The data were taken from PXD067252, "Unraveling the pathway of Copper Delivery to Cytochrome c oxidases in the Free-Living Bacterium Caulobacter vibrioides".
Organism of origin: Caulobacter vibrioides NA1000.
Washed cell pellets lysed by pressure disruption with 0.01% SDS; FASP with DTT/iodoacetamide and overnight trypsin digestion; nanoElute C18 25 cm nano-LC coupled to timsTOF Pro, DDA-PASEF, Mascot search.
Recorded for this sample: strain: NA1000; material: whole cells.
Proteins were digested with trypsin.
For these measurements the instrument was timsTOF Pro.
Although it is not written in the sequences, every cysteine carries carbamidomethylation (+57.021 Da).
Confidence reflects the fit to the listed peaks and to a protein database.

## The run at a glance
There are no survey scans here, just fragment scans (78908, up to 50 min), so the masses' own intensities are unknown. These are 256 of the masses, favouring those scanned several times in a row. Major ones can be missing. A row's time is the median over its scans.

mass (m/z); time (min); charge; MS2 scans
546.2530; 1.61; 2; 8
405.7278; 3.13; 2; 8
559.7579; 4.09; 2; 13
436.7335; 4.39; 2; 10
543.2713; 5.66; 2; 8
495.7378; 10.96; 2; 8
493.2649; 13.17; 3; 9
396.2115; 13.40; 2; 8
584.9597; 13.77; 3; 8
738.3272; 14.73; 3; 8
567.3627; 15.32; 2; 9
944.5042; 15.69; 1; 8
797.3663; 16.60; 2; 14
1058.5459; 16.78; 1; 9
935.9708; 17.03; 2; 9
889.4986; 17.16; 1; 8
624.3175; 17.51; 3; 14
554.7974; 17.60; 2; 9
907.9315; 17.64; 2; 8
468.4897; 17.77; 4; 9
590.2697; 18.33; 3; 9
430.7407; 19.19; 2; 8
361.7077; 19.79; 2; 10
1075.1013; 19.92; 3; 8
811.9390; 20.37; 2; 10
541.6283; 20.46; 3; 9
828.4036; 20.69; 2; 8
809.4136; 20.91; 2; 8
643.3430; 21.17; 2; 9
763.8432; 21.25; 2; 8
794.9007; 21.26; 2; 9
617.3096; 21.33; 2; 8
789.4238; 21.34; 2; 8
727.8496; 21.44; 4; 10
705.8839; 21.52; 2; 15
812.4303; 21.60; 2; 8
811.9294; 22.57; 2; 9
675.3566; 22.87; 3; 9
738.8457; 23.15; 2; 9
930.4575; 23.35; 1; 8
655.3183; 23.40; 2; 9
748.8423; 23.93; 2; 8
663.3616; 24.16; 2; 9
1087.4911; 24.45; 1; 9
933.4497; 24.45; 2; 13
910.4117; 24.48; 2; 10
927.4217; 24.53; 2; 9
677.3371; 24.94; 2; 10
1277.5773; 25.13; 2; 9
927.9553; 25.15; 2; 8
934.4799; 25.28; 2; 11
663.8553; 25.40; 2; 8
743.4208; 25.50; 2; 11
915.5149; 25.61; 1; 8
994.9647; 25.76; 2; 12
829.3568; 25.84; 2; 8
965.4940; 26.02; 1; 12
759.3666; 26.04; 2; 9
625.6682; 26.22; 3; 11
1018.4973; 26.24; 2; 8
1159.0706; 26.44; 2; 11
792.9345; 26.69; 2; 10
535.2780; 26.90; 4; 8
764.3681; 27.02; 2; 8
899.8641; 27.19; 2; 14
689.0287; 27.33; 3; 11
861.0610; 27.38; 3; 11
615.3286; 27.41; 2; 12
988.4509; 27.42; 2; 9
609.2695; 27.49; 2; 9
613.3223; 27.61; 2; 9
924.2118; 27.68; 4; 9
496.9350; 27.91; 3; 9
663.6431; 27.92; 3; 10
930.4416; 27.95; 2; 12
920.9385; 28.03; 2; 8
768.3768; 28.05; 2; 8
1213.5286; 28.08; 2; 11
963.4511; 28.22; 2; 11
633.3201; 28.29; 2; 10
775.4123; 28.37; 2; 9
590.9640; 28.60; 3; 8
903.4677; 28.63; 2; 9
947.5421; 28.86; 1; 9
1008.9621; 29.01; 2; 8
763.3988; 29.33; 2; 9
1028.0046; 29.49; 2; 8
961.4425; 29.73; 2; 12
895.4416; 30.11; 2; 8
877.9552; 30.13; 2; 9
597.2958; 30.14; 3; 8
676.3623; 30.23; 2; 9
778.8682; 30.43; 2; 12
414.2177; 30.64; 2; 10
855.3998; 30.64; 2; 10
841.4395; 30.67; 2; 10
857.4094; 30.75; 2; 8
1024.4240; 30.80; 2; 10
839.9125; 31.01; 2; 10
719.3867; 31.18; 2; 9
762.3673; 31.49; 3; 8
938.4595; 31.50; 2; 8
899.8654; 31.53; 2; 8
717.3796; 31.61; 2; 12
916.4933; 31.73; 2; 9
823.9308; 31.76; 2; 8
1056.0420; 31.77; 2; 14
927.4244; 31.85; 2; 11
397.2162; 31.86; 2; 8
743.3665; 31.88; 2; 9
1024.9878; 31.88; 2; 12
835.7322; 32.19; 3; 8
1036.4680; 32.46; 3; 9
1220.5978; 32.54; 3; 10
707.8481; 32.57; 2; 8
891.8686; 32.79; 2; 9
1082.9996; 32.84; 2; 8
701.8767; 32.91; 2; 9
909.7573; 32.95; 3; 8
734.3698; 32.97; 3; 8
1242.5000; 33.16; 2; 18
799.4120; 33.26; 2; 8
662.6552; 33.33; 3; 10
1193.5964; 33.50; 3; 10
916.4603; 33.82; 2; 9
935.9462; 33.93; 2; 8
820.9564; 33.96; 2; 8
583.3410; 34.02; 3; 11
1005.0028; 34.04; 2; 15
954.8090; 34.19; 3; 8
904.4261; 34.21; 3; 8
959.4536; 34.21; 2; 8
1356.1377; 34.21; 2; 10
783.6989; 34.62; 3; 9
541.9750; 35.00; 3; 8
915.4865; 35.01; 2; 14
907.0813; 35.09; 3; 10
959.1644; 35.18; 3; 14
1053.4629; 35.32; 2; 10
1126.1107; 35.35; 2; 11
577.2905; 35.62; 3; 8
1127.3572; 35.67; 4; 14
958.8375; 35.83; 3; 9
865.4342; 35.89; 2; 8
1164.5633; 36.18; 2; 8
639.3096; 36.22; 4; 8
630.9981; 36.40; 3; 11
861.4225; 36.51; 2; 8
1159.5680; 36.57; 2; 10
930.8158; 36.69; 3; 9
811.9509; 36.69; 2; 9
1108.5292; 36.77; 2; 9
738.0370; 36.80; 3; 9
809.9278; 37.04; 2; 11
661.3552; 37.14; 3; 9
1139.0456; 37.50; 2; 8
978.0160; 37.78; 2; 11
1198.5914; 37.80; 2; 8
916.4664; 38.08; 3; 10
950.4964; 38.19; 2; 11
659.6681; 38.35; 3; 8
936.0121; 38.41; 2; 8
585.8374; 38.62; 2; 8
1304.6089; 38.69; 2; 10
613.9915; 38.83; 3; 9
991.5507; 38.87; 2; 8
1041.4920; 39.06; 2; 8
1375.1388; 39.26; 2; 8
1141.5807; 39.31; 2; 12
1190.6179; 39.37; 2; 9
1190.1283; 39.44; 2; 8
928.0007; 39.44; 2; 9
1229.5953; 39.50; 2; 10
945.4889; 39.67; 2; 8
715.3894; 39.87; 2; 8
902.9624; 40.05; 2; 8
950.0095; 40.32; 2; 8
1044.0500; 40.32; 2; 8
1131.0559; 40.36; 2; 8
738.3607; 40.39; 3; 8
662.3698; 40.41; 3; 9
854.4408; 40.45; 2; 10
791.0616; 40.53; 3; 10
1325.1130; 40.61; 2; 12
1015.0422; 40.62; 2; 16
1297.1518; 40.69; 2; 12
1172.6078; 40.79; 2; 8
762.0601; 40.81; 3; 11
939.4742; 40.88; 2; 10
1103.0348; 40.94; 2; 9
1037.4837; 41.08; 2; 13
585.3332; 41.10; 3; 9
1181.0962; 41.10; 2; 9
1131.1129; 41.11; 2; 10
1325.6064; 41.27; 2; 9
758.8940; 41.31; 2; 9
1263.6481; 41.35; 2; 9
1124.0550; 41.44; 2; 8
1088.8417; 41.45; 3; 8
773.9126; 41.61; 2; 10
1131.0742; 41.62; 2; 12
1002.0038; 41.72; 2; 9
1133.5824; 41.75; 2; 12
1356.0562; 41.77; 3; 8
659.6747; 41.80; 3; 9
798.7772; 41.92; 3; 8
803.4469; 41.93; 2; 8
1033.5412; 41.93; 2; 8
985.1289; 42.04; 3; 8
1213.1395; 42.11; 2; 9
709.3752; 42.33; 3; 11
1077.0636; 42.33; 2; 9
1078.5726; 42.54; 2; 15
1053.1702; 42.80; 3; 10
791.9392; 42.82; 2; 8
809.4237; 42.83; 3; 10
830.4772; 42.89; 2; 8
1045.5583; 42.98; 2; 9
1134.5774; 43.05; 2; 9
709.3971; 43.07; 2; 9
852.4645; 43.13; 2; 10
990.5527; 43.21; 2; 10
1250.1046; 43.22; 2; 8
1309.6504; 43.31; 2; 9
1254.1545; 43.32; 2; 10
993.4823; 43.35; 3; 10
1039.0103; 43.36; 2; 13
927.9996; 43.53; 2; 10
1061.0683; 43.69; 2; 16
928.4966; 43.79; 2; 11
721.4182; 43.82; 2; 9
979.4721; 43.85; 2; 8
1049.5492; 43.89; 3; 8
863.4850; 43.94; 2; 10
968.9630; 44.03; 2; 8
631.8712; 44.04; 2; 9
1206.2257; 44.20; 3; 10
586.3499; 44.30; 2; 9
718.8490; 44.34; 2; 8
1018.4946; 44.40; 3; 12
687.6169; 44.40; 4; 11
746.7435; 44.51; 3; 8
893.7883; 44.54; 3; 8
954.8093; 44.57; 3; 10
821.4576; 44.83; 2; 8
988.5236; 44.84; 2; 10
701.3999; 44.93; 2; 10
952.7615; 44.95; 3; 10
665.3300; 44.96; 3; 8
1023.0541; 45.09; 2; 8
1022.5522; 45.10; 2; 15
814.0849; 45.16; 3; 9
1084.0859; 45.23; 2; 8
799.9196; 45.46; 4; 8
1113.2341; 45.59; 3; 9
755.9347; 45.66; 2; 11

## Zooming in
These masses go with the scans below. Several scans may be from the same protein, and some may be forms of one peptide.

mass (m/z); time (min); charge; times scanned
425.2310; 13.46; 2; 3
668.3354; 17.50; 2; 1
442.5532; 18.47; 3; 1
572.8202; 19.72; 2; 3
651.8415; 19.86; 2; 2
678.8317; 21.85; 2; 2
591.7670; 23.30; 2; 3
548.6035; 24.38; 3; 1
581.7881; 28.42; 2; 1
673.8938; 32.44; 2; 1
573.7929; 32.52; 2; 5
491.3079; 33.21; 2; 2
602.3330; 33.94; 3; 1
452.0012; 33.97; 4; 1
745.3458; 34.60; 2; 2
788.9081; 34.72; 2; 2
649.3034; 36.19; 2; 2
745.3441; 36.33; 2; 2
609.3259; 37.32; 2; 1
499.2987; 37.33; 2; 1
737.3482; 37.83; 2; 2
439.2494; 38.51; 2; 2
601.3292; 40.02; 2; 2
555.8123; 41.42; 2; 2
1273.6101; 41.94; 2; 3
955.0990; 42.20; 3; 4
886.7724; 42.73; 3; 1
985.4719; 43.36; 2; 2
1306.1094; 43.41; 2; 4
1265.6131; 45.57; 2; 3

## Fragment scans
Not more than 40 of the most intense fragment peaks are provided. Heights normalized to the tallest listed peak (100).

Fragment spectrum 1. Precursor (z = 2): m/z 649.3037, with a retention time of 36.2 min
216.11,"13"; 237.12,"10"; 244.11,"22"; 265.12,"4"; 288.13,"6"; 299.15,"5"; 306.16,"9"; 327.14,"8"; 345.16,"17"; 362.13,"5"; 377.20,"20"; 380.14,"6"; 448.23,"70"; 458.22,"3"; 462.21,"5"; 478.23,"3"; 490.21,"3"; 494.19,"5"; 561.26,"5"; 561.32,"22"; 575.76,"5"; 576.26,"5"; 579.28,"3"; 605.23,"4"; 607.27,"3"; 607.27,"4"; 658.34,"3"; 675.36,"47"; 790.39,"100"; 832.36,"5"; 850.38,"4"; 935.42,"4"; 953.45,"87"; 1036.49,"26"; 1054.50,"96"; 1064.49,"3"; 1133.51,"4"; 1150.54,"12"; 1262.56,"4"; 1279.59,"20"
Assignments: y2 +MR = 306.16 | y3 +A = 377.20 | y4 +A = 448.23 | y5 +I = 561.32 | y6 +N = 675.36 | y7 +D = 790.39 | y8 +Y = 953.45 | y9 +T = 1054.50 | b2 +GW = 244.11 | b3 +T = 345.16 | b7 = 850.38 | y6-NH3 = 658.34 | y9-H2O = 1036.49 | b3-H2O = 327.14 | b4-H2O = 490.21 | b5-H2O = 605.23 | b7-H2O = 832.36 | a2 = 216.11 | int TY-CO = 237.12 | int TY = 265.12 | int TYD-H2O = 362.13 | int TYD = 380.14 | int TYDN = 494.19
Peptide: GWTYDNIAAMR
Reliability: 99%
Source protein: Leucine--tRNA ligase (leuS, B8GW27)

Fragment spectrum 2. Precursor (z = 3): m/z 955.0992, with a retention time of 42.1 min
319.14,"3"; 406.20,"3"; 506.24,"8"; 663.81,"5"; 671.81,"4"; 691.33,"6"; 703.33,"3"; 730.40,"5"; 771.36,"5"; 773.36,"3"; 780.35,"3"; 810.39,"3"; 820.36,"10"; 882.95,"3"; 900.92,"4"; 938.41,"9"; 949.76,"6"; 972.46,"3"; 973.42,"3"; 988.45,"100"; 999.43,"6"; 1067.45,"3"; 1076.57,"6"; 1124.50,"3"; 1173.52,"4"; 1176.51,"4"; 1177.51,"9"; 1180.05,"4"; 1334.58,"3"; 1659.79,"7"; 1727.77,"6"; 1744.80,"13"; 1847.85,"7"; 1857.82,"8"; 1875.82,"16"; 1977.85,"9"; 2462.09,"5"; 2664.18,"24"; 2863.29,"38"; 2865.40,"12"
Assignments: y4 = 506.24 | y6 +NA = 691.33 | y7 +E = 820.36 | y9 +PA = 988.45 | y11 +GM = 1176.51 | y19++ = 1067.45 | y21++ +VL = 1173.52 | y24 +GFN = 2664.18 | b7 = 730.40 | b16 = 1744.80 | b17 +M = 1875.82 | b17++ = 938.41 | b16-NH3 = 1727.77 | b17-H2O = 1857.82 | a17 = 1847.85 | precursor = 2863.29 | int GFN = 319.14
Peptide: AQGFNVLHPM[+15.9949]GWDAFGMPAENAAMER
Reliability: 90%
Source protein: Leucine--tRNA ligase (leuS, B8GW27)

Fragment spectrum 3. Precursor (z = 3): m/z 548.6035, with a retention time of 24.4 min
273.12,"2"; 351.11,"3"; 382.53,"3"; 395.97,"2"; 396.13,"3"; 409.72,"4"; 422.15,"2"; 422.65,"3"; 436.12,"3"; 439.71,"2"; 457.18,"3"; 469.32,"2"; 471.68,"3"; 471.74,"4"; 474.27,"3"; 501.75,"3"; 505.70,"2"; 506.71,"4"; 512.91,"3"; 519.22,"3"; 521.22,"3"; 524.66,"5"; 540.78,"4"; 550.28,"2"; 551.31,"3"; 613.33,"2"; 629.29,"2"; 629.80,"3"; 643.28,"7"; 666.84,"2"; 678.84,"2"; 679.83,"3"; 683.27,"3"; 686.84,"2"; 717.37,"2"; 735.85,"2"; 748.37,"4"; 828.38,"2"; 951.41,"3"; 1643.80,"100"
Assignments: y4 = 474.27 | y10++ = 629.29 | y11++ +V = 678.84 | b4 = 550.28 | b6 +YD = 828.38 | b10++ = 643.28 | y12-NH3++ = 748.37 | precursor = 1643.80 | y10++ M+1 = 629.80
Peptide: MRVYYDRDADLAR
Reliability: 90%
Source protein: Ketol-acid reductoisomerase (NADP(+)) (ilvC, B8GXW2)

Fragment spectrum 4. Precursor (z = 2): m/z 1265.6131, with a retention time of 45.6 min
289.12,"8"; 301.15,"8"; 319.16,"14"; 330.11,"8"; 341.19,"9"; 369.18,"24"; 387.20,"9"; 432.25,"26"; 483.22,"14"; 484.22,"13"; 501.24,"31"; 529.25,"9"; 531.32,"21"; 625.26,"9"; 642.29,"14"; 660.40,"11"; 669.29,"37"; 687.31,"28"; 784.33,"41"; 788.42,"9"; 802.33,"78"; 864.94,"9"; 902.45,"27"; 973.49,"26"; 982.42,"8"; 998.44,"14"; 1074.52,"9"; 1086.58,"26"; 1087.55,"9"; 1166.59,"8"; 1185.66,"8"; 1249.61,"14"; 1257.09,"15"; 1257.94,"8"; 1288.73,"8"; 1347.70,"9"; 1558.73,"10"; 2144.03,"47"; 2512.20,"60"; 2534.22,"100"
Assignments: y3 +DGK = 319.16 | y4 +I = 432.25 | y5 +V = 531.32 | y7 +EQ = 788.42 | y8 +N = 902.45 | y9 +A = 973.49 | y10 +L = 1086.58 | y11 +V = 1185.66 | y16++ = 864.94 | y19 +NWD = 2144.03 | b5 = 501.24 | b6 +W = 687.31 | b7 +D = 802.33 | b9 +PV = 998.44 | y3-H2O = 301.15 | b4-H2O = 369.18 | b5-H2O = 483.22 | b6-H2O = 669.29 | b7-H2O = 784.33 | precursor-NH3++ = 1257.09
Peptide: EASVNWDPVDMTVLANEQVIDGK
Reliability: 99%
Source protein: Leucine--tRNA ligase (leuS, B8GW27)

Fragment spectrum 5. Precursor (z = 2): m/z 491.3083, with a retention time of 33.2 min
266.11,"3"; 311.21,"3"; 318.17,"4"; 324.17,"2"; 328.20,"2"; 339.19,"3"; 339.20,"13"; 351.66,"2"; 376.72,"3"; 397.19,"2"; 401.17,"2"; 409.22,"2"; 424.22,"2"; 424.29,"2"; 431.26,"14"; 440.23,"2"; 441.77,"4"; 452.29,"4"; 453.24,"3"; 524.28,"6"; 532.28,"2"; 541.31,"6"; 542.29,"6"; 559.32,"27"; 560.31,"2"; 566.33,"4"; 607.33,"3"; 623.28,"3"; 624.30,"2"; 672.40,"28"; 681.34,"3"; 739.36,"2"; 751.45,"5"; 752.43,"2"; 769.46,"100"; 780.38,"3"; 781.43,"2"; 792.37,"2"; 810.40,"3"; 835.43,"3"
Assignments: y3 +NGK = 318.17 | y4 +I = 431.26 | y5 +Q = 559.32 | y6 +I = 672.40 | y7 +P = 769.46 | y8++ +L = 441.77 | y5-NH3 = 542.29 | y7-NH3 = 752.43 | y7-NH3++ = 376.72 | int PIQ = 339.20 | int LPIQ = 452.29 | int PIQIN = 566.33
Peptide: VLPIQINGK
Reliability: 99%
Source protein: Leucine--tRNA ligase (leuS, B8GW27)

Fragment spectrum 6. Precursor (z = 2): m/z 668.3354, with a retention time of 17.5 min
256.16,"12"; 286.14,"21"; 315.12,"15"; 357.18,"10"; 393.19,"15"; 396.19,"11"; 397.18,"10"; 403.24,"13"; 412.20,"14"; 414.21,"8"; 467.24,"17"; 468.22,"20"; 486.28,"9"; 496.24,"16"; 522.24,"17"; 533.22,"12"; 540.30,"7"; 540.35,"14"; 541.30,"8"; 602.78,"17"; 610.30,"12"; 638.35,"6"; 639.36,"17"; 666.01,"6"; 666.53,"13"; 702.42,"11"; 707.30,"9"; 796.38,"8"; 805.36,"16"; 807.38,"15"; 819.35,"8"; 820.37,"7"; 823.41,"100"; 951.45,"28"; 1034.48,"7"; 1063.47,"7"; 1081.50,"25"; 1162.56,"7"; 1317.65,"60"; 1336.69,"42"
Assignments: y4 = 540.30 | y7 +PGE = 823.41 | y7++ = 412.20 | y8 +Q = 951.45 | b3 +VGV = 256.16 | b8 = 796.38 | y8-H2O++ = 467.24 | y9-NH3 = 1063.47 | y10-NH3 = 1162.56 | y11-NH3++ = 610.30 | b5-NH3 = 496.24 | int VEQ = 357.18
Peptide: VGVEQPGEHEVR
Reliability: 90%
Source protein: Conserved hypothetical membrane protein (CCNA_03846, A0A0H3CG67)

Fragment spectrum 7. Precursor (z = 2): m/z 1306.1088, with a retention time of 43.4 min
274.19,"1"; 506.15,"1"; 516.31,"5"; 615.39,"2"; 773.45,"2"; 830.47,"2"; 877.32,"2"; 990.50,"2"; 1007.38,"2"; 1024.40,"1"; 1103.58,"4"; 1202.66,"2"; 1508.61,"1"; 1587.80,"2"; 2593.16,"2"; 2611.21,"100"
Assignments: y2 +VR = 274.19 | y4 +EL = 516.31 | y5 +V = 615.39 | y7 +GT = 773.45 | y8 +G = 830.47 | y9 +C = 990.50 | y10 +L = 1103.58 | y11 +V = 1202.66 | y15 = 1587.80 | b7 = 877.32 | b8 +F = 1024.40 | b13 = 1508.61 | precursor = 2611.21 | int CETD = 506.15
Peptide: EECETDLFGEQAVLCGGTVELVR
Reliability: 90%
Source protein: Ketol-acid reductoisomerase (NADP(+)) (ilvC, B8GXW2)

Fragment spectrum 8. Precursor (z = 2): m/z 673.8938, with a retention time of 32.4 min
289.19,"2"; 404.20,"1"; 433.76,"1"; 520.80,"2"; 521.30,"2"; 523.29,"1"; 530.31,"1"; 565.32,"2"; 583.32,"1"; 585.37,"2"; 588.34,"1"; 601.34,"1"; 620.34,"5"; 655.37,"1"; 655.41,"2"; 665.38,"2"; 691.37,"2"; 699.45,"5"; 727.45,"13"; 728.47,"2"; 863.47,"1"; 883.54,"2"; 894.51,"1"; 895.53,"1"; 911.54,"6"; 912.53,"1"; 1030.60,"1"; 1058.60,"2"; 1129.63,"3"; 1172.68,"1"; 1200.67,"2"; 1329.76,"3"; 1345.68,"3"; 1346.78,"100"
Assignments: y3 +AAK = 289.19 | y5 +SF = 523.29 | y6 +P = 620.34 | y7 +A = 691.37 | y9 +TA = 863.47 | b5 = 585.37 | b7 +AA = 727.45 | b9 +PS = 911.54 | b10 +F = 1058.60 | b11 +A = 1129.63 | b11++ = 565.32 | b12 +A = 1200.67 | y12-H2O = 1172.68 | b9-NH3 = 894.51 | b10-H2O++ = 520.80 | a7 = 699.45 | a9 = 883.54 | a10 = 1030.60 | precursor-NH3++ = 665.38 | precursor = 1346.78 | b10-H2O++ M+1 = 521.30
Peptide: RLTLTAAPSFAAK
Reliability: 99%
Source protein: LysR-family transcriptional regulator (CCNA_01174, A0A0H3C7A7)

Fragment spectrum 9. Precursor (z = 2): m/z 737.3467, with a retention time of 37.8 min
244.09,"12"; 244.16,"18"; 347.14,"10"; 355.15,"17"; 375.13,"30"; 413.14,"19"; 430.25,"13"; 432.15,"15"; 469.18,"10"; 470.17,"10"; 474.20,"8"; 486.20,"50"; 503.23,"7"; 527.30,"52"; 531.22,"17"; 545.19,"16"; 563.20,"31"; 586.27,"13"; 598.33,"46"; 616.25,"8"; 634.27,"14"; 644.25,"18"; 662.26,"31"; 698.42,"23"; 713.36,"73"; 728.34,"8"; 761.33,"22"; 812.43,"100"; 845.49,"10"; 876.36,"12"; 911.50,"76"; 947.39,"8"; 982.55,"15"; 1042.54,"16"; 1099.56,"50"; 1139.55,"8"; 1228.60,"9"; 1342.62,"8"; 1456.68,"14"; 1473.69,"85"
Assignments: y2 +PK = 244.16 | y3 +W = 430.25 | y4 +P = 527.30 | y5 +A = 598.33 | y6 +D = 713.36 | y7 +V = 812.43 | y8 +V = 911.50 | y9 +M = 1042.54 | y10 +G = 1099.56 | y11 +E = 1228.60 | b4 = 375.13 | b5 +G = 432.15 | b6 +M = 563.20 | b7 +V = 662.26 | b8 +V = 761.33 | b9 +D = 876.36 | b10 +A = 947.39 | b6-H2O = 545.19 | b7-H2O = 644.25 | a4 = 347.14 | a7 = 634.27 | precursor-H2O++ = 728.34 | precursor = 1473.69 | int GGE = 244.09
Peptide: MGGEGMVVDAPWPK
Reliability: 99%
Source protein: Leucine--tRNA ligase (leuS, B8GW27)

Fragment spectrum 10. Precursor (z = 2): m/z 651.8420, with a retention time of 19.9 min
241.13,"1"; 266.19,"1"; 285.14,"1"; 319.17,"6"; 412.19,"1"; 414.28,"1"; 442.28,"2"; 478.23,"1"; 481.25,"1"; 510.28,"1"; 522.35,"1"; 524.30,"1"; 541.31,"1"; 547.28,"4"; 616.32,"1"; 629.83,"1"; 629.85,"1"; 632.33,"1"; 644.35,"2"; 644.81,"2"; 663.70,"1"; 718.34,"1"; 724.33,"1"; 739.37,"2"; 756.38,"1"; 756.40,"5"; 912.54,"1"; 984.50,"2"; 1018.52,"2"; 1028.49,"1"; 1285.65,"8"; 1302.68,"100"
Assignments: y3 +SGR = 319.17 | y5 +LD = 547.28 | b4 = 442.28 | b7 +QAD = 756.40 | b9 +LD = 984.50 | b2-NH3 = 241.13 | b7-NH3 = 739.37 | a4 = 414.28 | precursor = 1302.68
Peptide: RTLAQADLDSGR
Reliability: 90%
Source protein: LysR-family transcriptional regulator (CCNA_01174, A0A0H3C7A7)

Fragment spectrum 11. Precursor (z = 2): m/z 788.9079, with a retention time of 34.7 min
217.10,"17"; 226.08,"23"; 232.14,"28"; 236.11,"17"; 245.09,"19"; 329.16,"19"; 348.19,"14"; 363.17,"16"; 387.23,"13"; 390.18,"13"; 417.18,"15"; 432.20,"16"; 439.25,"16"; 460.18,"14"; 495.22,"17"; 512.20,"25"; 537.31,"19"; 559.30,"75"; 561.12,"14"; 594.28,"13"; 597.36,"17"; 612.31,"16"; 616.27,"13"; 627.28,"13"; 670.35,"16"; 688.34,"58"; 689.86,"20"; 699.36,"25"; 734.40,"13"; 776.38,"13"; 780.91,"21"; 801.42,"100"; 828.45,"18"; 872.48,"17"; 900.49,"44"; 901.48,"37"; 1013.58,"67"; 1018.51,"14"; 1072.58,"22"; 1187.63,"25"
Assignments: y2 +GR = 232.14 | y6 = 559.30 | y7 +E = 688.34 | y8 +I = 801.42 | y9 +V = 900.49 | y10 +L = 1013.58 | y12 +SS = 1187.63 | b3 +FNQ = 390.18 | b9 = 1018.51 | y3-NH3 = 329.16 | b2-NH3 = 245.09 | b4-NH3 = 460.18
Peptide: FNQSSLVIEAAANGR
Reliability: 99%
Source protein: LysR-family transcriptional regulator (CCNA_01174, A0A0H3C7A7)

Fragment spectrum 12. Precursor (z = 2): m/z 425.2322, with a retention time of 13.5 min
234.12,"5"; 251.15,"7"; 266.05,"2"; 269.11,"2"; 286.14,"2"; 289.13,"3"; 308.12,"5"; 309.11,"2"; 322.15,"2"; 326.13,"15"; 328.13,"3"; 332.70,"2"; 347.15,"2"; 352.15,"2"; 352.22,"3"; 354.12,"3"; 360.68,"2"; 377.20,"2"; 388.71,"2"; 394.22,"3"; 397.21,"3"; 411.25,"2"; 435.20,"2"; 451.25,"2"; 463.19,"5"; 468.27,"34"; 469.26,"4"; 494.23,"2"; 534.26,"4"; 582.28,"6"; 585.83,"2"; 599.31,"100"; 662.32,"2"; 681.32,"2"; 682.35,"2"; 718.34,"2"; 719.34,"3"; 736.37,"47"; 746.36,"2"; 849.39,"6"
Assignments: y3 +HVR = 411.25 | y4 +G = 468.27 | y5 +M = 599.31 | y6 +H = 736.37 | b2 +IH = 251.15 | y3-NH3 = 394.22 | y5-NH3 = 582.28 | y6-NH3 = 719.34 | int HM = 269.11 | int HMG = 326.13 | int HMGH = 463.19
Peptide: IHMGHVR
Reliability: 99%
Source protein: Leucine--tRNA ligase (leuS, B8GW27)

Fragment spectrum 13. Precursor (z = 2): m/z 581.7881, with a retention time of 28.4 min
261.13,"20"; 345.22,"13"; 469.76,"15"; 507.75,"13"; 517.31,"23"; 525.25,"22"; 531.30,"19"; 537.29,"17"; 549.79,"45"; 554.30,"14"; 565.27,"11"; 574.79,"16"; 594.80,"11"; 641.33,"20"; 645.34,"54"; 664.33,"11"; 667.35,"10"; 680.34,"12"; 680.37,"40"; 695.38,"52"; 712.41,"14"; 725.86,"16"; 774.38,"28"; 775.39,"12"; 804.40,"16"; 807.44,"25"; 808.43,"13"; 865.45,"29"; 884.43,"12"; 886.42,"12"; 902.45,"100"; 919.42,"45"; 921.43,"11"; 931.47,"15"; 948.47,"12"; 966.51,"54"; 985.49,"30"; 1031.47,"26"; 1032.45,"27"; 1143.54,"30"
Assignments: y3 +IGR = 345.22 | y4 +W = 531.30 | y5 +N = 645.34 | y6 +E = 774.38 | y7 +Q = 902.45 | y8++ +M[+15.9949] = 525.25 | b2 +LM[+15.9949] = 261.13 | y7-H2O = 884.43 | y8-CH4SO = 985.49 | y8-H2O = 1031.47 | y8-NH3 = 1032.45 | precursor-CH4SO++ = 549.79
Peptide: LM[+15.9949]QENWIGR
Reliability: 99%
Source protein: Leucine--tRNA ligase (leuS, B8GW27)

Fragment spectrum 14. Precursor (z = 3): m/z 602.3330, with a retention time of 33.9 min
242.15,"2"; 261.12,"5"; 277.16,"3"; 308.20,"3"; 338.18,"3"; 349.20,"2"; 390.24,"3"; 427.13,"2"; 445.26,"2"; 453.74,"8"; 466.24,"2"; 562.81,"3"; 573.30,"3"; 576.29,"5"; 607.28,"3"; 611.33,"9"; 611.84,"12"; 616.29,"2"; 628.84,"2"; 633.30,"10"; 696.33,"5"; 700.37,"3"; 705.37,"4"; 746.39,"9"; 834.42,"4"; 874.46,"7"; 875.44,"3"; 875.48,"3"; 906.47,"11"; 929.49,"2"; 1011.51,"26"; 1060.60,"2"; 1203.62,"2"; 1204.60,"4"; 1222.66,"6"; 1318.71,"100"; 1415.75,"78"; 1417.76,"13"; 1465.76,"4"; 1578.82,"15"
Assignments: y2 +YR = 338.18 | y4 +TH = 576.29 | y5 +G = 633.30 | y6 +L = 746.39 | y8 +GA = 874.46 | y9 +H = 1011.51 | y10++ +I = 562.81 | y11++ +P = 611.33 | y12 +P = 1318.71 | y13 +P = 1415.75 | y14 +Y = 1578.82 | b3 +LIY = 390.24 | y5-NH3 = 616.29 | y11-H2O = 1203.62 | y11-NH3 = 1204.60 | int GAL = 242.15 | int YP = 261.12 | int PPI = 308.20 | y11++ M+1 = 611.84
Peptide: LIYPPPIHGALGTHYR
Reliability: 99%
Source protein: Aminobutyraldehyde dehydrogenase (CCNA_03278, A0A0H3CB81)

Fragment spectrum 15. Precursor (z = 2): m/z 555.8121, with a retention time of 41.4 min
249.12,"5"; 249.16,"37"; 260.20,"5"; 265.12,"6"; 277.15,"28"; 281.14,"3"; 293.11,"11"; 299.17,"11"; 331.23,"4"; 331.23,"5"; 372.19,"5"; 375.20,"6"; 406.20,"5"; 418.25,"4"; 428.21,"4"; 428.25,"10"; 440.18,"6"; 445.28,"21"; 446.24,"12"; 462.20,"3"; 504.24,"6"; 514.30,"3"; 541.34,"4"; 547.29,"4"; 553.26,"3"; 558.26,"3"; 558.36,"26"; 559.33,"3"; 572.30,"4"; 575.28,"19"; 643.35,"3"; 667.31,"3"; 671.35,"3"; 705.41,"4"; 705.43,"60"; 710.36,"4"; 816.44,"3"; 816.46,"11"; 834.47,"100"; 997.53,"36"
Assignments: y2 +LK = 260.20 | y3 +A = 331.23 | y4 +N = 445.28 | y5 +L = 558.36 | y6 +F = 705.43 | y7 +E = 834.47 | y8 +Y = 997.53 | b3 +LYE = 406.20 | b4 +F = 553.26 | y4-NH3 = 428.25 | y7-H2O = 816.46 | a2 = 249.16 | int YE-CO = 265.12 | int YE = 293.11 | int LNA = 299.17 | int FLN = 375.20 | int YEF = 440.18 | int FLNA = 446.24 | int EFLN = 504.24
Peptide: LYEFLNALK
Reliability: 99%
Source protein: Leucine--tRNA ligase (leuS, B8GW27)

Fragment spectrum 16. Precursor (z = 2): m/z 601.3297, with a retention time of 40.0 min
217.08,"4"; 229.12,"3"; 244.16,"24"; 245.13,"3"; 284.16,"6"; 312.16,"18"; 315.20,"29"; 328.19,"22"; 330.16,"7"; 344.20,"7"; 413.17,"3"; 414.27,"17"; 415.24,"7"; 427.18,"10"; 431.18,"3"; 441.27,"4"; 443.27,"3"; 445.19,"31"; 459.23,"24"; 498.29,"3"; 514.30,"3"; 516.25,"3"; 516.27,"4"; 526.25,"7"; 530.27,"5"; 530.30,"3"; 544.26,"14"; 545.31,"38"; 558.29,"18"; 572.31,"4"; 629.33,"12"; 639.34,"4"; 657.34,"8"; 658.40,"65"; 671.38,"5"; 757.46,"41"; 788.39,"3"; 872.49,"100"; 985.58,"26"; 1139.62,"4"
Assignments: y2 +PK = 244.16 | y3 +A = 315.20 | y4 +V = 414.27 | y5 +M = 545.31 | y6 +L = 658.40 | y7 +V = 757.46 | y8 +D = 872.49 | y9 +I = 985.58 | b2 +DT = 217.08 | b3 +I = 330.16 | b4 +D = 445.19 | b5 +V = 544.26 | b6 +L = 657.34 | b7 +M = 788.39 | b3-H2O = 312.16 | b4-H2O = 427.18 | b5-H2O = 526.25 | b6-H2O = 639.34 | a5 = 516.27 | int LM = 245.13 | int IDV = 328.19 | int VLM = 344.20 | int LMVA = 415.24 | int IDVL = 441.27 | int VLMV = 443.27 | int DVLM = 459.23
Peptide: DTIDVLMVAPK
Reliability: 99%
Source protein: Ketol-acid reductoisomerase (NADP(+)) (ilvC, B8GXW2)

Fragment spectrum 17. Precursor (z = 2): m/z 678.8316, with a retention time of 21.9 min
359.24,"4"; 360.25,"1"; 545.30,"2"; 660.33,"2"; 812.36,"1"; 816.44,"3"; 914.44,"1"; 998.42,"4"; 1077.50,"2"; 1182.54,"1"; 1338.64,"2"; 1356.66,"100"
Assignments: y3 +LAR = 359.24 | y5 +AD = 545.30 | y6 +D = 660.33 | y7 +R = 816.44 | b6 = 812.36 | b8 +AD = 998.42 | b10 +LA = 1182.54 | y8-NH3 = 914.44 | y9-NH3 = 1077.50 | precursor = 1356.66
Peptide: VYYDRDADLAR
Reliability: 99%
Source protein: Ketol-acid reductoisomerase (NADP(+)) (ilvC, B8GXW2)

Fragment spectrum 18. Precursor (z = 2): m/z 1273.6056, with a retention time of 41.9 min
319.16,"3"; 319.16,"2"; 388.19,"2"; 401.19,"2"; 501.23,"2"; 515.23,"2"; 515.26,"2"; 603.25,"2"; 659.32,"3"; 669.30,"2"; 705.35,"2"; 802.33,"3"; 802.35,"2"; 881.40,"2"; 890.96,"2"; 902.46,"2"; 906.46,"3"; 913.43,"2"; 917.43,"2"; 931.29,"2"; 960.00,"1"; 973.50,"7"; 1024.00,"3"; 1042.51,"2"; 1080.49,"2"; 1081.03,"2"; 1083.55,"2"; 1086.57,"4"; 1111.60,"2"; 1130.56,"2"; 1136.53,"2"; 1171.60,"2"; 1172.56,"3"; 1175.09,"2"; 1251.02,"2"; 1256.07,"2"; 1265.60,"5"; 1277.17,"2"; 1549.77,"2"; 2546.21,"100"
Against scan 4, the neutral mass is about 15.99 Da heavier. Shared peaks include that scan's b5, b7, y3, y8, y9 and y10.
Assignments: y3 +DGK = 319.16 | y8 = 902.46 | y9 +A = 973.50 | y10 +L = 1086.57 | b5 = 501.23 | b7 +WD = 802.33 | b6-H2O = 669.30 | precursor = 2546.21
Peptide: EASVNWDPVDM[+15.9949]TVLANEQVIDGK
Reliability: 90%
Source protein: Leucine--tRNA ligase (leuS, B8GW27)

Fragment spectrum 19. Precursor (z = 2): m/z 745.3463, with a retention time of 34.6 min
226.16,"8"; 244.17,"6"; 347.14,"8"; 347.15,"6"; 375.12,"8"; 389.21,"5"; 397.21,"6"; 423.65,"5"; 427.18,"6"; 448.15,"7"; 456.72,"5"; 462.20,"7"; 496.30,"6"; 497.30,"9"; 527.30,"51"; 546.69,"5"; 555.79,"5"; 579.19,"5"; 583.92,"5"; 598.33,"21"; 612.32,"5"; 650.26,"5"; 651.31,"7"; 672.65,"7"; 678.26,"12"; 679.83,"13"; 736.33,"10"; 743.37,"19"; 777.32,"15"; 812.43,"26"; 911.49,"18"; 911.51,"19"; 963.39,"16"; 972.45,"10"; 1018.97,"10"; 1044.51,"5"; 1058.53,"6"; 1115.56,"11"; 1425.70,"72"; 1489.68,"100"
Against scan 9, the neutral mass is about 16.00 Da heavier. The peaks in common include scan 9's y2, y4, y5, y7 and y8. Shifted by that mass: scan 9's b6 to 579.19, b7 to 678.26, b8 to 777.32, b10 to 963.39, y9 to 1058.53.
Assignments: y2 +PK = 244.17 | y4 +PW = 527.30 | y5 +A = 598.33 | y7 +VD = 812.43 | y8 +V = 911.49 | y9 +M[+15.9949] = 1058.53 | y10 +G = 1115.56 | y12++ +GE = 651.31 | y13++ +G = 679.83 | b6 = 579.19 | b7 +V = 678.26 | b8 +V = 777.32 | b10 +DA = 963.39 | a7 = 650.26 | precursor-H2O++ = 736.33 | precursor = 1489.68
Peptide: MGGEGM[+15.9949]VVDAPWPK
Reliability: 99%
Source protein: Leucine--tRNA ligase (leuS, B8GW27)

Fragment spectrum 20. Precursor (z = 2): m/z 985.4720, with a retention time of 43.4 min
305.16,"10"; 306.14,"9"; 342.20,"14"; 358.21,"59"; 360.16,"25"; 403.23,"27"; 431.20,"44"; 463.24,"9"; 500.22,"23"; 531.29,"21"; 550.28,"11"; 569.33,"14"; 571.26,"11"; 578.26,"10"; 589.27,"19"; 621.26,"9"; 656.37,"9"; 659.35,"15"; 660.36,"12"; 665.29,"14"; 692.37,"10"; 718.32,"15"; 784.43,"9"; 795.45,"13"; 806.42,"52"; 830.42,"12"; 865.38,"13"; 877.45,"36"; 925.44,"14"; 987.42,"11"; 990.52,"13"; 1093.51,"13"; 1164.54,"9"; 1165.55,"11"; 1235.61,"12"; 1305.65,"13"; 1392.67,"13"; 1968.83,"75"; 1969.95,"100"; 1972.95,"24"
Assignments: y3 +EVR = 403.23 | y4 +Q = 531.29 | y5 +Q = 659.35 | y6 +F = 806.42 | y7 +A = 877.45 | y8 +L = 990.52 | y11 +AED = 1305.65 | y12 +S = 1392.67 | b3 +MDL = 360.16 | b4 +A = 431.20 | b5 +F = 578.26 | b6 +S = 665.29 | b8 +AE = 865.38 | b10 +DL = 1093.51 | b11 +A = 1164.54 | b7-H2O = 718.32 | precursor = 1969.95 | int AFS = 306.14 | b11 M+1 = 1165.55
Peptide: MDLAFSAEDLAFQQEVR
Reliability: 99%
Source protein: Acyl-CoA dehydrogenase (CCNA_02215, A0A0H3C9U5)

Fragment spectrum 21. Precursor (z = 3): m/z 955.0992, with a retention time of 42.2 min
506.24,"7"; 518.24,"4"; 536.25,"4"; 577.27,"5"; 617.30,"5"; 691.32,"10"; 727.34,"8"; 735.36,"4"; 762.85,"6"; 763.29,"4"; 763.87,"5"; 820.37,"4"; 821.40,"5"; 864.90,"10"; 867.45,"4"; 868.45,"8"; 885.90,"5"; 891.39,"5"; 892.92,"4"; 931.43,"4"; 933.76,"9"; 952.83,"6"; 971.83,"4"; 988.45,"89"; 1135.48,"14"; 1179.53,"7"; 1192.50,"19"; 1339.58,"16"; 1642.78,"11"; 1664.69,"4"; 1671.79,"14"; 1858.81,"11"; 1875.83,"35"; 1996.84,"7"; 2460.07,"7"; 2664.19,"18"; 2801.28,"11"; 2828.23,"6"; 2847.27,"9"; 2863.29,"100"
Same precursor as scan 2 and at about the same time. A modification may sit on another residue here, which would move the fragments between the two sites. Recurring here: that scan's b17, y4, y6, y7, y9 and y24.
Assignments: y4 = 506.24 | y5 +A = 577.27 | y6 +N = 691.32 | y7 +E = 820.37 | y8 +A = 891.39 | y9 +P = 988.45 | y10 +M[+15.9949] = 1135.48 | y11 +G = 1192.50 | y12 +F = 1339.58 | y18 = 1996.84 | y22 = 2460.07 | y24 +GF = 2664.19 | b5 = 518.24 | b6 +V = 617.30 | b8 +LH = 867.45 | b13++ = 727.34 | b14++ +A = 762.85 | b15 +F = 1671.79 | b16++ +G = 864.90 | b17 +M[+15.9949] = 1875.83 | b22++ = 1179.53 | b17-NH3 = 1858.81 | precursor-CH4SO+++ = 933.76 | precursor = 2863.29
Peptide: AQGFNVLHPMGWDAFGM[+15.9949]PAENAAMER
Reliability: 99%
Source protein: Leucine--tRNA ligase (leuS, B8GW27)

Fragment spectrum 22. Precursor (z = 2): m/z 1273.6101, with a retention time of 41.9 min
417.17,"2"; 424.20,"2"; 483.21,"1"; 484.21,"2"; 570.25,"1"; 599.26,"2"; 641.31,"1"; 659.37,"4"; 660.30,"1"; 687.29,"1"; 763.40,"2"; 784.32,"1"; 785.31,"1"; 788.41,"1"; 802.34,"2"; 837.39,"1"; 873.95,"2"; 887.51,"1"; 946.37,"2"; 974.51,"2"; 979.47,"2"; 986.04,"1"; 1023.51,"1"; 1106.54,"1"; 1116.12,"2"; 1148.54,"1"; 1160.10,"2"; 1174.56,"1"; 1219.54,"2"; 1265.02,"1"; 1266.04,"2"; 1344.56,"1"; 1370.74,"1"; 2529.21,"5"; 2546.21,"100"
Assignments: y6 = 659.37 | y7 +E = 788.41 | y18++ = 1023.51 | b7 = 802.34 | b5-H2O = 483.21 | b7-H2O = 784.32 | b7-NH3 = 785.31 | b12-NH3 = 1344.56 | precursor = 2546.21
Peptide: EASVNWDPVDM[+15.9949]TVLANEQVIDGK
Reliability: 60%
Source protein: Leucine--tRNA ligase (leuS, B8GW27), if the peptide is right

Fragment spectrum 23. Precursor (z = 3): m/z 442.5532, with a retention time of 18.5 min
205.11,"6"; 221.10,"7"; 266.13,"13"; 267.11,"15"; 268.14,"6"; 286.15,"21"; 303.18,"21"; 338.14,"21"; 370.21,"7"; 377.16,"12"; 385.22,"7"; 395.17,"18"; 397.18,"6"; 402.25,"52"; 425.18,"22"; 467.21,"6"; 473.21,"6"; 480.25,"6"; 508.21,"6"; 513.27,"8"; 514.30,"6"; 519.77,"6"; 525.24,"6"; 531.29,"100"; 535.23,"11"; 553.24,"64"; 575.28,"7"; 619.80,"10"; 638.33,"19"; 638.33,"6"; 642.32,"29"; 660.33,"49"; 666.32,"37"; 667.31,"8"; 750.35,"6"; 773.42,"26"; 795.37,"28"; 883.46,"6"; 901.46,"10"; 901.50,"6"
Assignments: y3 +GAR = 303.18 | y4 +V = 402.25 | y5 +E = 531.29 | y6 +E = 660.33 | y7 +I = 773.42 | y8 +Q = 901.46 | y9++ +H = 519.77 | y11++ +AE = 619.80 | b4 = 425.18 | b5 +Q = 553.24 | b6 +I = 666.32 | b7 +E = 795.37 | y3-NH3 = 286.15 | y4-NH3 = 385.22 | y5-H2O = 513.27 | y6-H2O = 642.32 | y8-H2O = 883.46 | y10-H2O++ = 575.28 | b5-H2O = 535.23 | a4 = 397.18 | a6 = 638.33 | int HQ = 266.13 | int EH = 267.11 | int AEH = 338.14 | int EHQ-H2O = 377.16 | int EHQ = 395.17
Peptide: SAEHQIEEVGAR
Reliability: 99%
Source protein: Ketol-acid reductoisomerase (NADP(+)) (ilvC, B8GXW2)

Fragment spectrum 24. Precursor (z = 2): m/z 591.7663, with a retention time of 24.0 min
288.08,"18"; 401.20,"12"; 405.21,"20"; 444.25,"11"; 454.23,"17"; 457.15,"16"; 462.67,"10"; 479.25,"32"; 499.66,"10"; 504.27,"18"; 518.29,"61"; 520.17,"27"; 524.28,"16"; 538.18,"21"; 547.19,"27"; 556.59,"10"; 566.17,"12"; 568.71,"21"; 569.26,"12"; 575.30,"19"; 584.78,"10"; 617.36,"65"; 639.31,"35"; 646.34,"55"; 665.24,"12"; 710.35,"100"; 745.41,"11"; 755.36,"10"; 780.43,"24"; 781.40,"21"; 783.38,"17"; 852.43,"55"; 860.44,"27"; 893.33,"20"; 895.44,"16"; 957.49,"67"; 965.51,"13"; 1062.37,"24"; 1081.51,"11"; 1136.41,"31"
Assignments: y4 = 405.21 | y5 +L = 518.29 | y6 +V = 617.36 | y7 +Y = 780.43 | y8 +D = 895.44 | b3 +DGD = 288.08 | b5 +DY = 566.17 | b6 +V = 665.24
Peptide: DGDDYVLNGSK
Reliability: 99%
Source protein: Acyl-CoA dehydrogenase (CCNA_02215, A0A0H3C9U5)

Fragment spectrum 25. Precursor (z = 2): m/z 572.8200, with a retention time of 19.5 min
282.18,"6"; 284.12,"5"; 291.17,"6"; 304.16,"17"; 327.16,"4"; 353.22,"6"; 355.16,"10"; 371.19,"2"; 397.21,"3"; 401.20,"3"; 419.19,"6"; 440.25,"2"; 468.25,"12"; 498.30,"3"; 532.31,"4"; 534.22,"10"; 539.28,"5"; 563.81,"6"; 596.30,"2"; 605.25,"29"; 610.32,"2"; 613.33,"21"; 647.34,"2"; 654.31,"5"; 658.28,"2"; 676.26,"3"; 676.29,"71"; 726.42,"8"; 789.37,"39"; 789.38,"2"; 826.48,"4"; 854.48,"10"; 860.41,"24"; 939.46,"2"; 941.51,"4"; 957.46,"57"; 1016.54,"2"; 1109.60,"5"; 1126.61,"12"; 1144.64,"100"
Assignments: y3 +SGK = 291.17 | y5 +IQ = 532.31 | y6 +D = 647.34 | b4 = 498.30 | b5 +D = 613.33 | b6 +I = 726.42 | b7 +Q = 854.48 | b8 +S = 941.51 | b5-NH3 = 596.30 | a7 = 826.48 | precursor-H2O++ = 563.81 | precursor = 1144.64
Peptide: RVLEDIQSGK
Reliability: 90%
Source protein: Ketol-acid reductoisomerase (NADP(+)) (ilvC, B8GXW2)
Another precursor seems to contribute: ADPALAADDER, 2+, precursor 572.27. Ions: b3 = 284.12 | y2 = 304.16 | b4 = 355.16 | y3 = 419.19 | b5 = 468.25 | y4 = 534.22 | b6 = 539.28 | y5 = 605.25 | b7 = 610.32 | y6 = 676.29 | y7 = 789.37 | y8 = 860.41 | y9 = 957.46

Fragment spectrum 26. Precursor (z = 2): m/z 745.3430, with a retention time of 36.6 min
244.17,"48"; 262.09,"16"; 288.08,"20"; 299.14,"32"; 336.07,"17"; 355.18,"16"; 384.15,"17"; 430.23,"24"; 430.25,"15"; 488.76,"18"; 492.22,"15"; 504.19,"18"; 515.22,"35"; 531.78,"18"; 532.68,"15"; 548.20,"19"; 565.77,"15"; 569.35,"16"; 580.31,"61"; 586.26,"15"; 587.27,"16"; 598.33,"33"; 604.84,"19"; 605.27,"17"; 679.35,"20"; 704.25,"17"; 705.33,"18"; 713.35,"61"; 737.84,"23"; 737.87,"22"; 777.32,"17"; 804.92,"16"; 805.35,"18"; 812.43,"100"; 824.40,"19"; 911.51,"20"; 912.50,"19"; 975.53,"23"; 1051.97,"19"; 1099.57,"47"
Same precursor as scan 19, but 2 min later. A modification may sit on another residue here, which would move the fragments between the two sites. Recurring here: scan 19's b8, y2, y5, y7 and y8.
Assignments: y2 +PK = 244.17 | y3 +W = 430.25 | y5 +AP = 598.33 | y6 +D = 713.35 | y7 +V = 812.43 | y8 +V = 911.51 | y10 +GM = 1099.57 | b3 +M[+15.9949]GG = 262.09 | b8 = 777.32 | b5-CH4SO = 384.15 | int APW = 355.18
Peptide: M[+15.9949]GGEGMVVDAPWPK
Reliability: 98%
Source protein: Leucine--tRNA ligase (leuS, B8GW27)

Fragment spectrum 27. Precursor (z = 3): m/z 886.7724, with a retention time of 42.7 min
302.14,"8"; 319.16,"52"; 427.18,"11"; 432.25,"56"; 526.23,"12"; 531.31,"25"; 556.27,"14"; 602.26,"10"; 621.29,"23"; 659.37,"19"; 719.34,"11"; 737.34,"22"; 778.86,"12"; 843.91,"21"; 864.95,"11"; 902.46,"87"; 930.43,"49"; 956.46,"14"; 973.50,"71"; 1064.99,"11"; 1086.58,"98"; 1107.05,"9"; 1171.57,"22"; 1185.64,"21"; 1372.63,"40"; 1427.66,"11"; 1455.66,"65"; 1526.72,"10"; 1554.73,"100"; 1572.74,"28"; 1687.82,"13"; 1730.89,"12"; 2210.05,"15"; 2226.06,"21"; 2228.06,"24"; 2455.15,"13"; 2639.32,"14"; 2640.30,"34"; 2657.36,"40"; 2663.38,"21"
Compared with scan 4, this peptide measures about 128.08 Da heavier. Shared peaks include that scan's y3, y4, y5, y8, y9, y10, y11 and y16++. Moved by the same mass: that scan's b7 to 930.43 (b8 here).
Assignments: y3 +DGK = 319.16 | y4 +I = 432.25 | y5 +V = 531.31 | y6 +Q = 659.37 | y8 +NE = 902.46 | y9 +A = 973.50 | y10 +L = 1086.58 | y11 +V = 1185.64 | y16++ = 864.95 | b8 = 930.43 | b11++ +PVD = 621.29 | b12 +M = 1372.63 | b13++ +T = 737.34 | b14 +V = 1572.74 | b22 = 2455.15 | y3-NH3 = 302.14 | y9-NH3 = 956.46 | y20-NH3 = 2226.06 | b13-H2O = 1455.66 | b14-H2O = 1554.73 | b20-NH3 = 2210.05
Peptide: KEASVNWDPVDMTVLANEQVIDGK
Reliability: 99%
Source protein: Leucine--tRNA ligase (leuS, B8GW27)

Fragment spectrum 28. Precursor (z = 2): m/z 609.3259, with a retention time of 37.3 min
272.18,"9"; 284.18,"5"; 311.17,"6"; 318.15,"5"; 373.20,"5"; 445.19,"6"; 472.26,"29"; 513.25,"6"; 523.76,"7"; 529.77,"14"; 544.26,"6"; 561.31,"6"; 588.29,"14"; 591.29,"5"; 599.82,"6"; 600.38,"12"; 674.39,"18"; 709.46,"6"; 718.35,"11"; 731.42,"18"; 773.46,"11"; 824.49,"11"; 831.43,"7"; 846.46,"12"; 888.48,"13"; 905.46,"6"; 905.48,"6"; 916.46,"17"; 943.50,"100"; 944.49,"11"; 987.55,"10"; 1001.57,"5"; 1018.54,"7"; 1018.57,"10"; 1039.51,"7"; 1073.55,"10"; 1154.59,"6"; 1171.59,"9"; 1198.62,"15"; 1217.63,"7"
Against scan 16, the neutral mass is about 15.99 Da heavier. The peaks in common include that scan's b4 and b5. Shifted by that mass: scan 16's y5 to 561.31, y6 to 674.39, y7 to 773.46, y8 to 888.48, y9 to 1001.57.
Assignments: y5 = 561.31 | y6 +L = 674.39 | y7 +V = 773.46 | y8 +D = 888.48 | y9 +I = 1001.57 | b4 = 445.19 | b5 +V = 544.26 | y7-CH4SO = 709.46 | y8-CH4SO = 824.49
Peptide: DTIDVLM[+15.9949]VAPK
Reliability: 90%
Source protein: Ketol-acid reductoisomerase (NADP(+)) (ilvC, B8GXW2)

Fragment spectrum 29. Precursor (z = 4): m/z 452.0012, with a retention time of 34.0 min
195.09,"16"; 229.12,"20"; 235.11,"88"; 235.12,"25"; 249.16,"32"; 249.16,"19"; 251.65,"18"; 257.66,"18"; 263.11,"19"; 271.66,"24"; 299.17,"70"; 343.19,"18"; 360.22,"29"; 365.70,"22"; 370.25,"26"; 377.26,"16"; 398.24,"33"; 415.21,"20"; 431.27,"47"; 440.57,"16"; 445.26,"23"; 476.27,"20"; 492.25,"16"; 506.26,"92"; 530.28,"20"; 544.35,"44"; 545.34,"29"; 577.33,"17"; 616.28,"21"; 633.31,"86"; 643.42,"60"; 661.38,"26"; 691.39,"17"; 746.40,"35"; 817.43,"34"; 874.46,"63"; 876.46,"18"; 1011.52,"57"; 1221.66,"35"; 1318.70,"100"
The same neutral mass as scan 14, at another charge and at about the same time. Recurring here: scan 14's y5, y6, y8, y9 and y12.
Assignments: y5 = 633.31 | y6 +L = 746.40 | y7 +A = 817.43 | y8 +G = 874.46 | y9 +H = 1011.52 | y9++ = 506.26 | y11 +PI = 1221.66 | y12 +P = 1318.70 | y5-NH3 = 616.28 | int GALG = 299.17 | int PPIH = 445.26 | int PIHGA = 476.27
Peptide: LIYPPPIHGALGTHYR
Reliability: 90%
Source protein: Aminobutyraldehyde dehydrogenase (CCNA_03278, A0A0H3CB81)

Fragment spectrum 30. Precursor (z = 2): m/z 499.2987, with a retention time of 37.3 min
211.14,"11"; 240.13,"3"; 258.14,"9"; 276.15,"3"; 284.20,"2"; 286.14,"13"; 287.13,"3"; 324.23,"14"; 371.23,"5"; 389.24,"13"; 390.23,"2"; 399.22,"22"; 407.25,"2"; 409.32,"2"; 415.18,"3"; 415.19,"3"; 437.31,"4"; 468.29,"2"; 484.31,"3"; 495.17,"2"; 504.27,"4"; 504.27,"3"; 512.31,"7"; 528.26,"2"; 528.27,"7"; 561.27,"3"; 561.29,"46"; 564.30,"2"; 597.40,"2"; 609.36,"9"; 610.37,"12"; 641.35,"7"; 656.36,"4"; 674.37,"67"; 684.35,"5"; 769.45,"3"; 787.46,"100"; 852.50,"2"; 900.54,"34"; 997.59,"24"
Assignments: y2 +EK = 276.15 | y3 +I = 389.24 | y4 +D = 504.27 | y5 +G = 561.29 | y6 +I = 674.37 | y7 +I = 787.46 | y8 +I = 900.54 | b2 +PI = 211.14 | b3 +I = 324.23 | b4 +I = 437.31 | b6 +GD = 609.36 | y2-H2O = 258.14 | y3-H2O = 371.23 | y6-H2O = 656.36 | y7-H2O = 769.45 | a4 = 409.32 | precursor = 997.59 | int IIG = 284.20 | int IIGD = 399.22 | int GDIE = 415.18
Peptide: PIIIGDIEK
Reliability: 50%
Alternative assignments: PILIGDIEK (50%)
Mass alone cannot separate the I and L versions.
Source protein: Leucine--tRNA ligase (leuS, B8GW27)

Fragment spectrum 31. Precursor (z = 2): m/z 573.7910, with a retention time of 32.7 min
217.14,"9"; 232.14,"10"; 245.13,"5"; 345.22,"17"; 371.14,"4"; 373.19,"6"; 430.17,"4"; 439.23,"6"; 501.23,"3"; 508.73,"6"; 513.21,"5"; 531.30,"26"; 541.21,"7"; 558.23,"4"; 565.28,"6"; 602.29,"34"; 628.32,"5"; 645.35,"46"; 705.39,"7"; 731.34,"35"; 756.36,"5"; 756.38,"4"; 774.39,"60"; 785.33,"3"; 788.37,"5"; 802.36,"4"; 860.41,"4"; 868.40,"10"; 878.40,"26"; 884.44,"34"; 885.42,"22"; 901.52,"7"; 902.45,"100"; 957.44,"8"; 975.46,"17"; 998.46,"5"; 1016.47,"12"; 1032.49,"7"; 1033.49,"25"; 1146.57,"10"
Compared with scan 13, the neutral mass is about 15.99 Da lighter. Shared peaks include that scan's y3, y4, y5, y6 and y7. Moved by the same mass: that scan's b2 to 245.13.
Assignments: y2 +GR = 232.14 | y3 +I = 345.22 | y4 +W = 531.30 | y5 +N = 645.35 | y6 +E = 774.39 | y7 +Q = 902.45 | y8 +M = 1033.49 | b2 +LM = 245.13 | b3 +Q = 373.19 | b6 +ENW = 802.36 | y5-NH3 = 628.32 | y6-H2O = 756.38 | y7-H2O = 884.44 | y7-NH3 = 885.42 | y8-NH3 = 1016.47 | y8-NH3++ = 508.73 | b6-NH3 = 785.33 | a2 = 217.14 | precursor-NH3++ = 565.28 | precursor = 1146.57 | int ENW = 430.17 | int QENW = 558.23
Peptide: LMQENWIGR
Reliability: 99%
Source protein: Leucine--tRNA ligase (leuS, B8GW27)
Another precursor seems to contribute: DGPFEYYTR, 2+, precursor 574.26. Ions: y3 = 439.23 | y4 = 602.29 | y5 = 731.34 | y6 = 878.40 | y7 = 975.46 | y8 = 1032.49

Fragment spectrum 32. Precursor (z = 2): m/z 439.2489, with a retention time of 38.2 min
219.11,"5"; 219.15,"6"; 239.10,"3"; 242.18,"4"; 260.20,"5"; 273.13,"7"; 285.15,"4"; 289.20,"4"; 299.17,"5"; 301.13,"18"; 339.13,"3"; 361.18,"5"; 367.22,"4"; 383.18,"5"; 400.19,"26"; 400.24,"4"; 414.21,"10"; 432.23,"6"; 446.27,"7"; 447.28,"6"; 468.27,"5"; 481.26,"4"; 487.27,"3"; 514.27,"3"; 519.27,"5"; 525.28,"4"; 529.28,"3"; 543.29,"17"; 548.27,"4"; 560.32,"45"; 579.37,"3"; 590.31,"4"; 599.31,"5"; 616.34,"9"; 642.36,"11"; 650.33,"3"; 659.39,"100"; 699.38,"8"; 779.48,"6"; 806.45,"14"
Assignments: y2 +LK = 260.20 | y3 +W = 446.27 | y4 +N = 560.32 | y5 +V = 659.39 | y6 +F = 806.45 | b2 +AF = 219.11 | b4 +VN = 432.23 | y2-H2O = 242.18 | y4-NH3 = 543.29 | y5-NH3 = 642.36 | b4-H2O = 414.21 | int NW = 301.13 | int FVN = 361.18 | int VNW = 400.19
Peptide: AFVNWLK
Reliability: 99%
Source protein: LysR-family transcriptional regulator (CCNA_01174, A0A0H3C7A7)

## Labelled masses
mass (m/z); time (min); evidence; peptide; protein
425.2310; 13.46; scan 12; IHMGHVR; leuS
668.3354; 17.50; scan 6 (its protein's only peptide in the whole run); VGVEQPGEHEVR; Conserved hypothetical membrane protein (A0A0H3CG67) (rests on one peptide)
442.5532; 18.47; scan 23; SAEHQIEEVGAR; ilvC
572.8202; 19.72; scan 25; RVLEDIQSGK; ilvC
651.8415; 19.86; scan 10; RTLAQADLDSGR; LysR-family transcriptional regulator (A0A0H3C7A7)
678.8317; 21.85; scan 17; VYYDRDADLAR; ilvC
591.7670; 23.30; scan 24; DGDDYVLNGSK; Acyl-CoA dehydrogenase (A0A0H3C9U5)
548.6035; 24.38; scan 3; MRVYYDRDADLAR; ilvC
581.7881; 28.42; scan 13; LM[+15.9949]QENWIGR; leuS
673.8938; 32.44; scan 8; RLTLTAAPSFAAK; LysR-family transcriptional regulator (A0A0H3C7A7)
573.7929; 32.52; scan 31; LMQENWIGR; leuS
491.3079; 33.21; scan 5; VLPIQINGK; leuS
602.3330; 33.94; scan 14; LIYPPPIHGALGTHYR; Aminobutyraldehyde dehydrogenase (A0A0H3CB81)
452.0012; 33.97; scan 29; LIYPPPIHGALGTHYR; Aminobutyraldehyde dehydrogenase (A0A0H3CB81)
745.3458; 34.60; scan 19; MGGEGM[+15.9949]VVDAPWPK; leuS
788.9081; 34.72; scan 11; FNQSSLVIEAAANGR; LysR-family transcriptional regulator (A0A0H3C7A7)
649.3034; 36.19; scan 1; GWTYDNIAAMR; leuS
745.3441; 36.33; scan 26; M[+15.9949]GGEGMVVDAPWPK; leuS
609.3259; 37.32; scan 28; DTIDVLM[+15.9949]VAPK; ilvC
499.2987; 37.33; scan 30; PIIIGDIEK (I or L uncertain); leuS
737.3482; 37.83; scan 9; MGGEGMVVDAPWPK; leuS
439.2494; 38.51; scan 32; AFVNWLK; LysR-family transcriptional regulator (A0A0H3C7A7)
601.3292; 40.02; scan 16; DTIDVLMVAPK; ilvC
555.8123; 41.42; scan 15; LYEFLNALK; leuS
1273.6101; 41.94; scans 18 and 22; EASVNWDPVDM[+15.9949]TVLANEQVIDGK; leuS
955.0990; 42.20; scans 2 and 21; AQGFNVLHPMGWDAFGM[+15.9949]PAENAAMER; leuS
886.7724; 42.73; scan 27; KEASVNWDPVDMTVLANEQVIDGK; leuS
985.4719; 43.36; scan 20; MDLAFSAEDLAFQQEVR; Acyl-CoA dehydrogenase (A0A0H3C9U5)
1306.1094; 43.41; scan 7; EECETDLFGEQAVLCGGTVELVR; ilvC
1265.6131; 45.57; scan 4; EASVNWDPVDMTVLANEQVIDGK; leuS

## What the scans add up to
- Scans 1, 2, 4, 5, 9, 12, 13, 15, 18, 19, 21, 26, 27, 30 and 31: 10 peptides of Leucine--tRNA ligase (leuS, B8GW27). These scans cover residues 48-54, 68-93, 99-109, 152-175, 218-226, 615-623, 728-736, 777-790 and 802-810 of its 861 residues. Scan 22 may belong here too.
- Scans 3, 7, 16, 17, 23, 25 and 28: 6 peptides of Ketol-acid reductoisomerase (NADP(+)) (ilvC, B8GXW2). These scans cover residues 1-13, 121-131, 186-208, 277-286 and 309-320 of its 339 residues.
- Scans 8, 10, 11 and 32: 4 peptides of LysR-family transcriptional regulator (CCNA_01174, A0A0H3C7A7). These scans cover residues 100-112, 230-244, 251-262 and 293-299 of its 318 residues.
- Scans 20 and 24: 2 peptides of Acyl-CoA dehydrogenase (CCNA_02215, A0A0H3C9U5). These scans cover residues 1-17 and 149-159 of its 403 residues.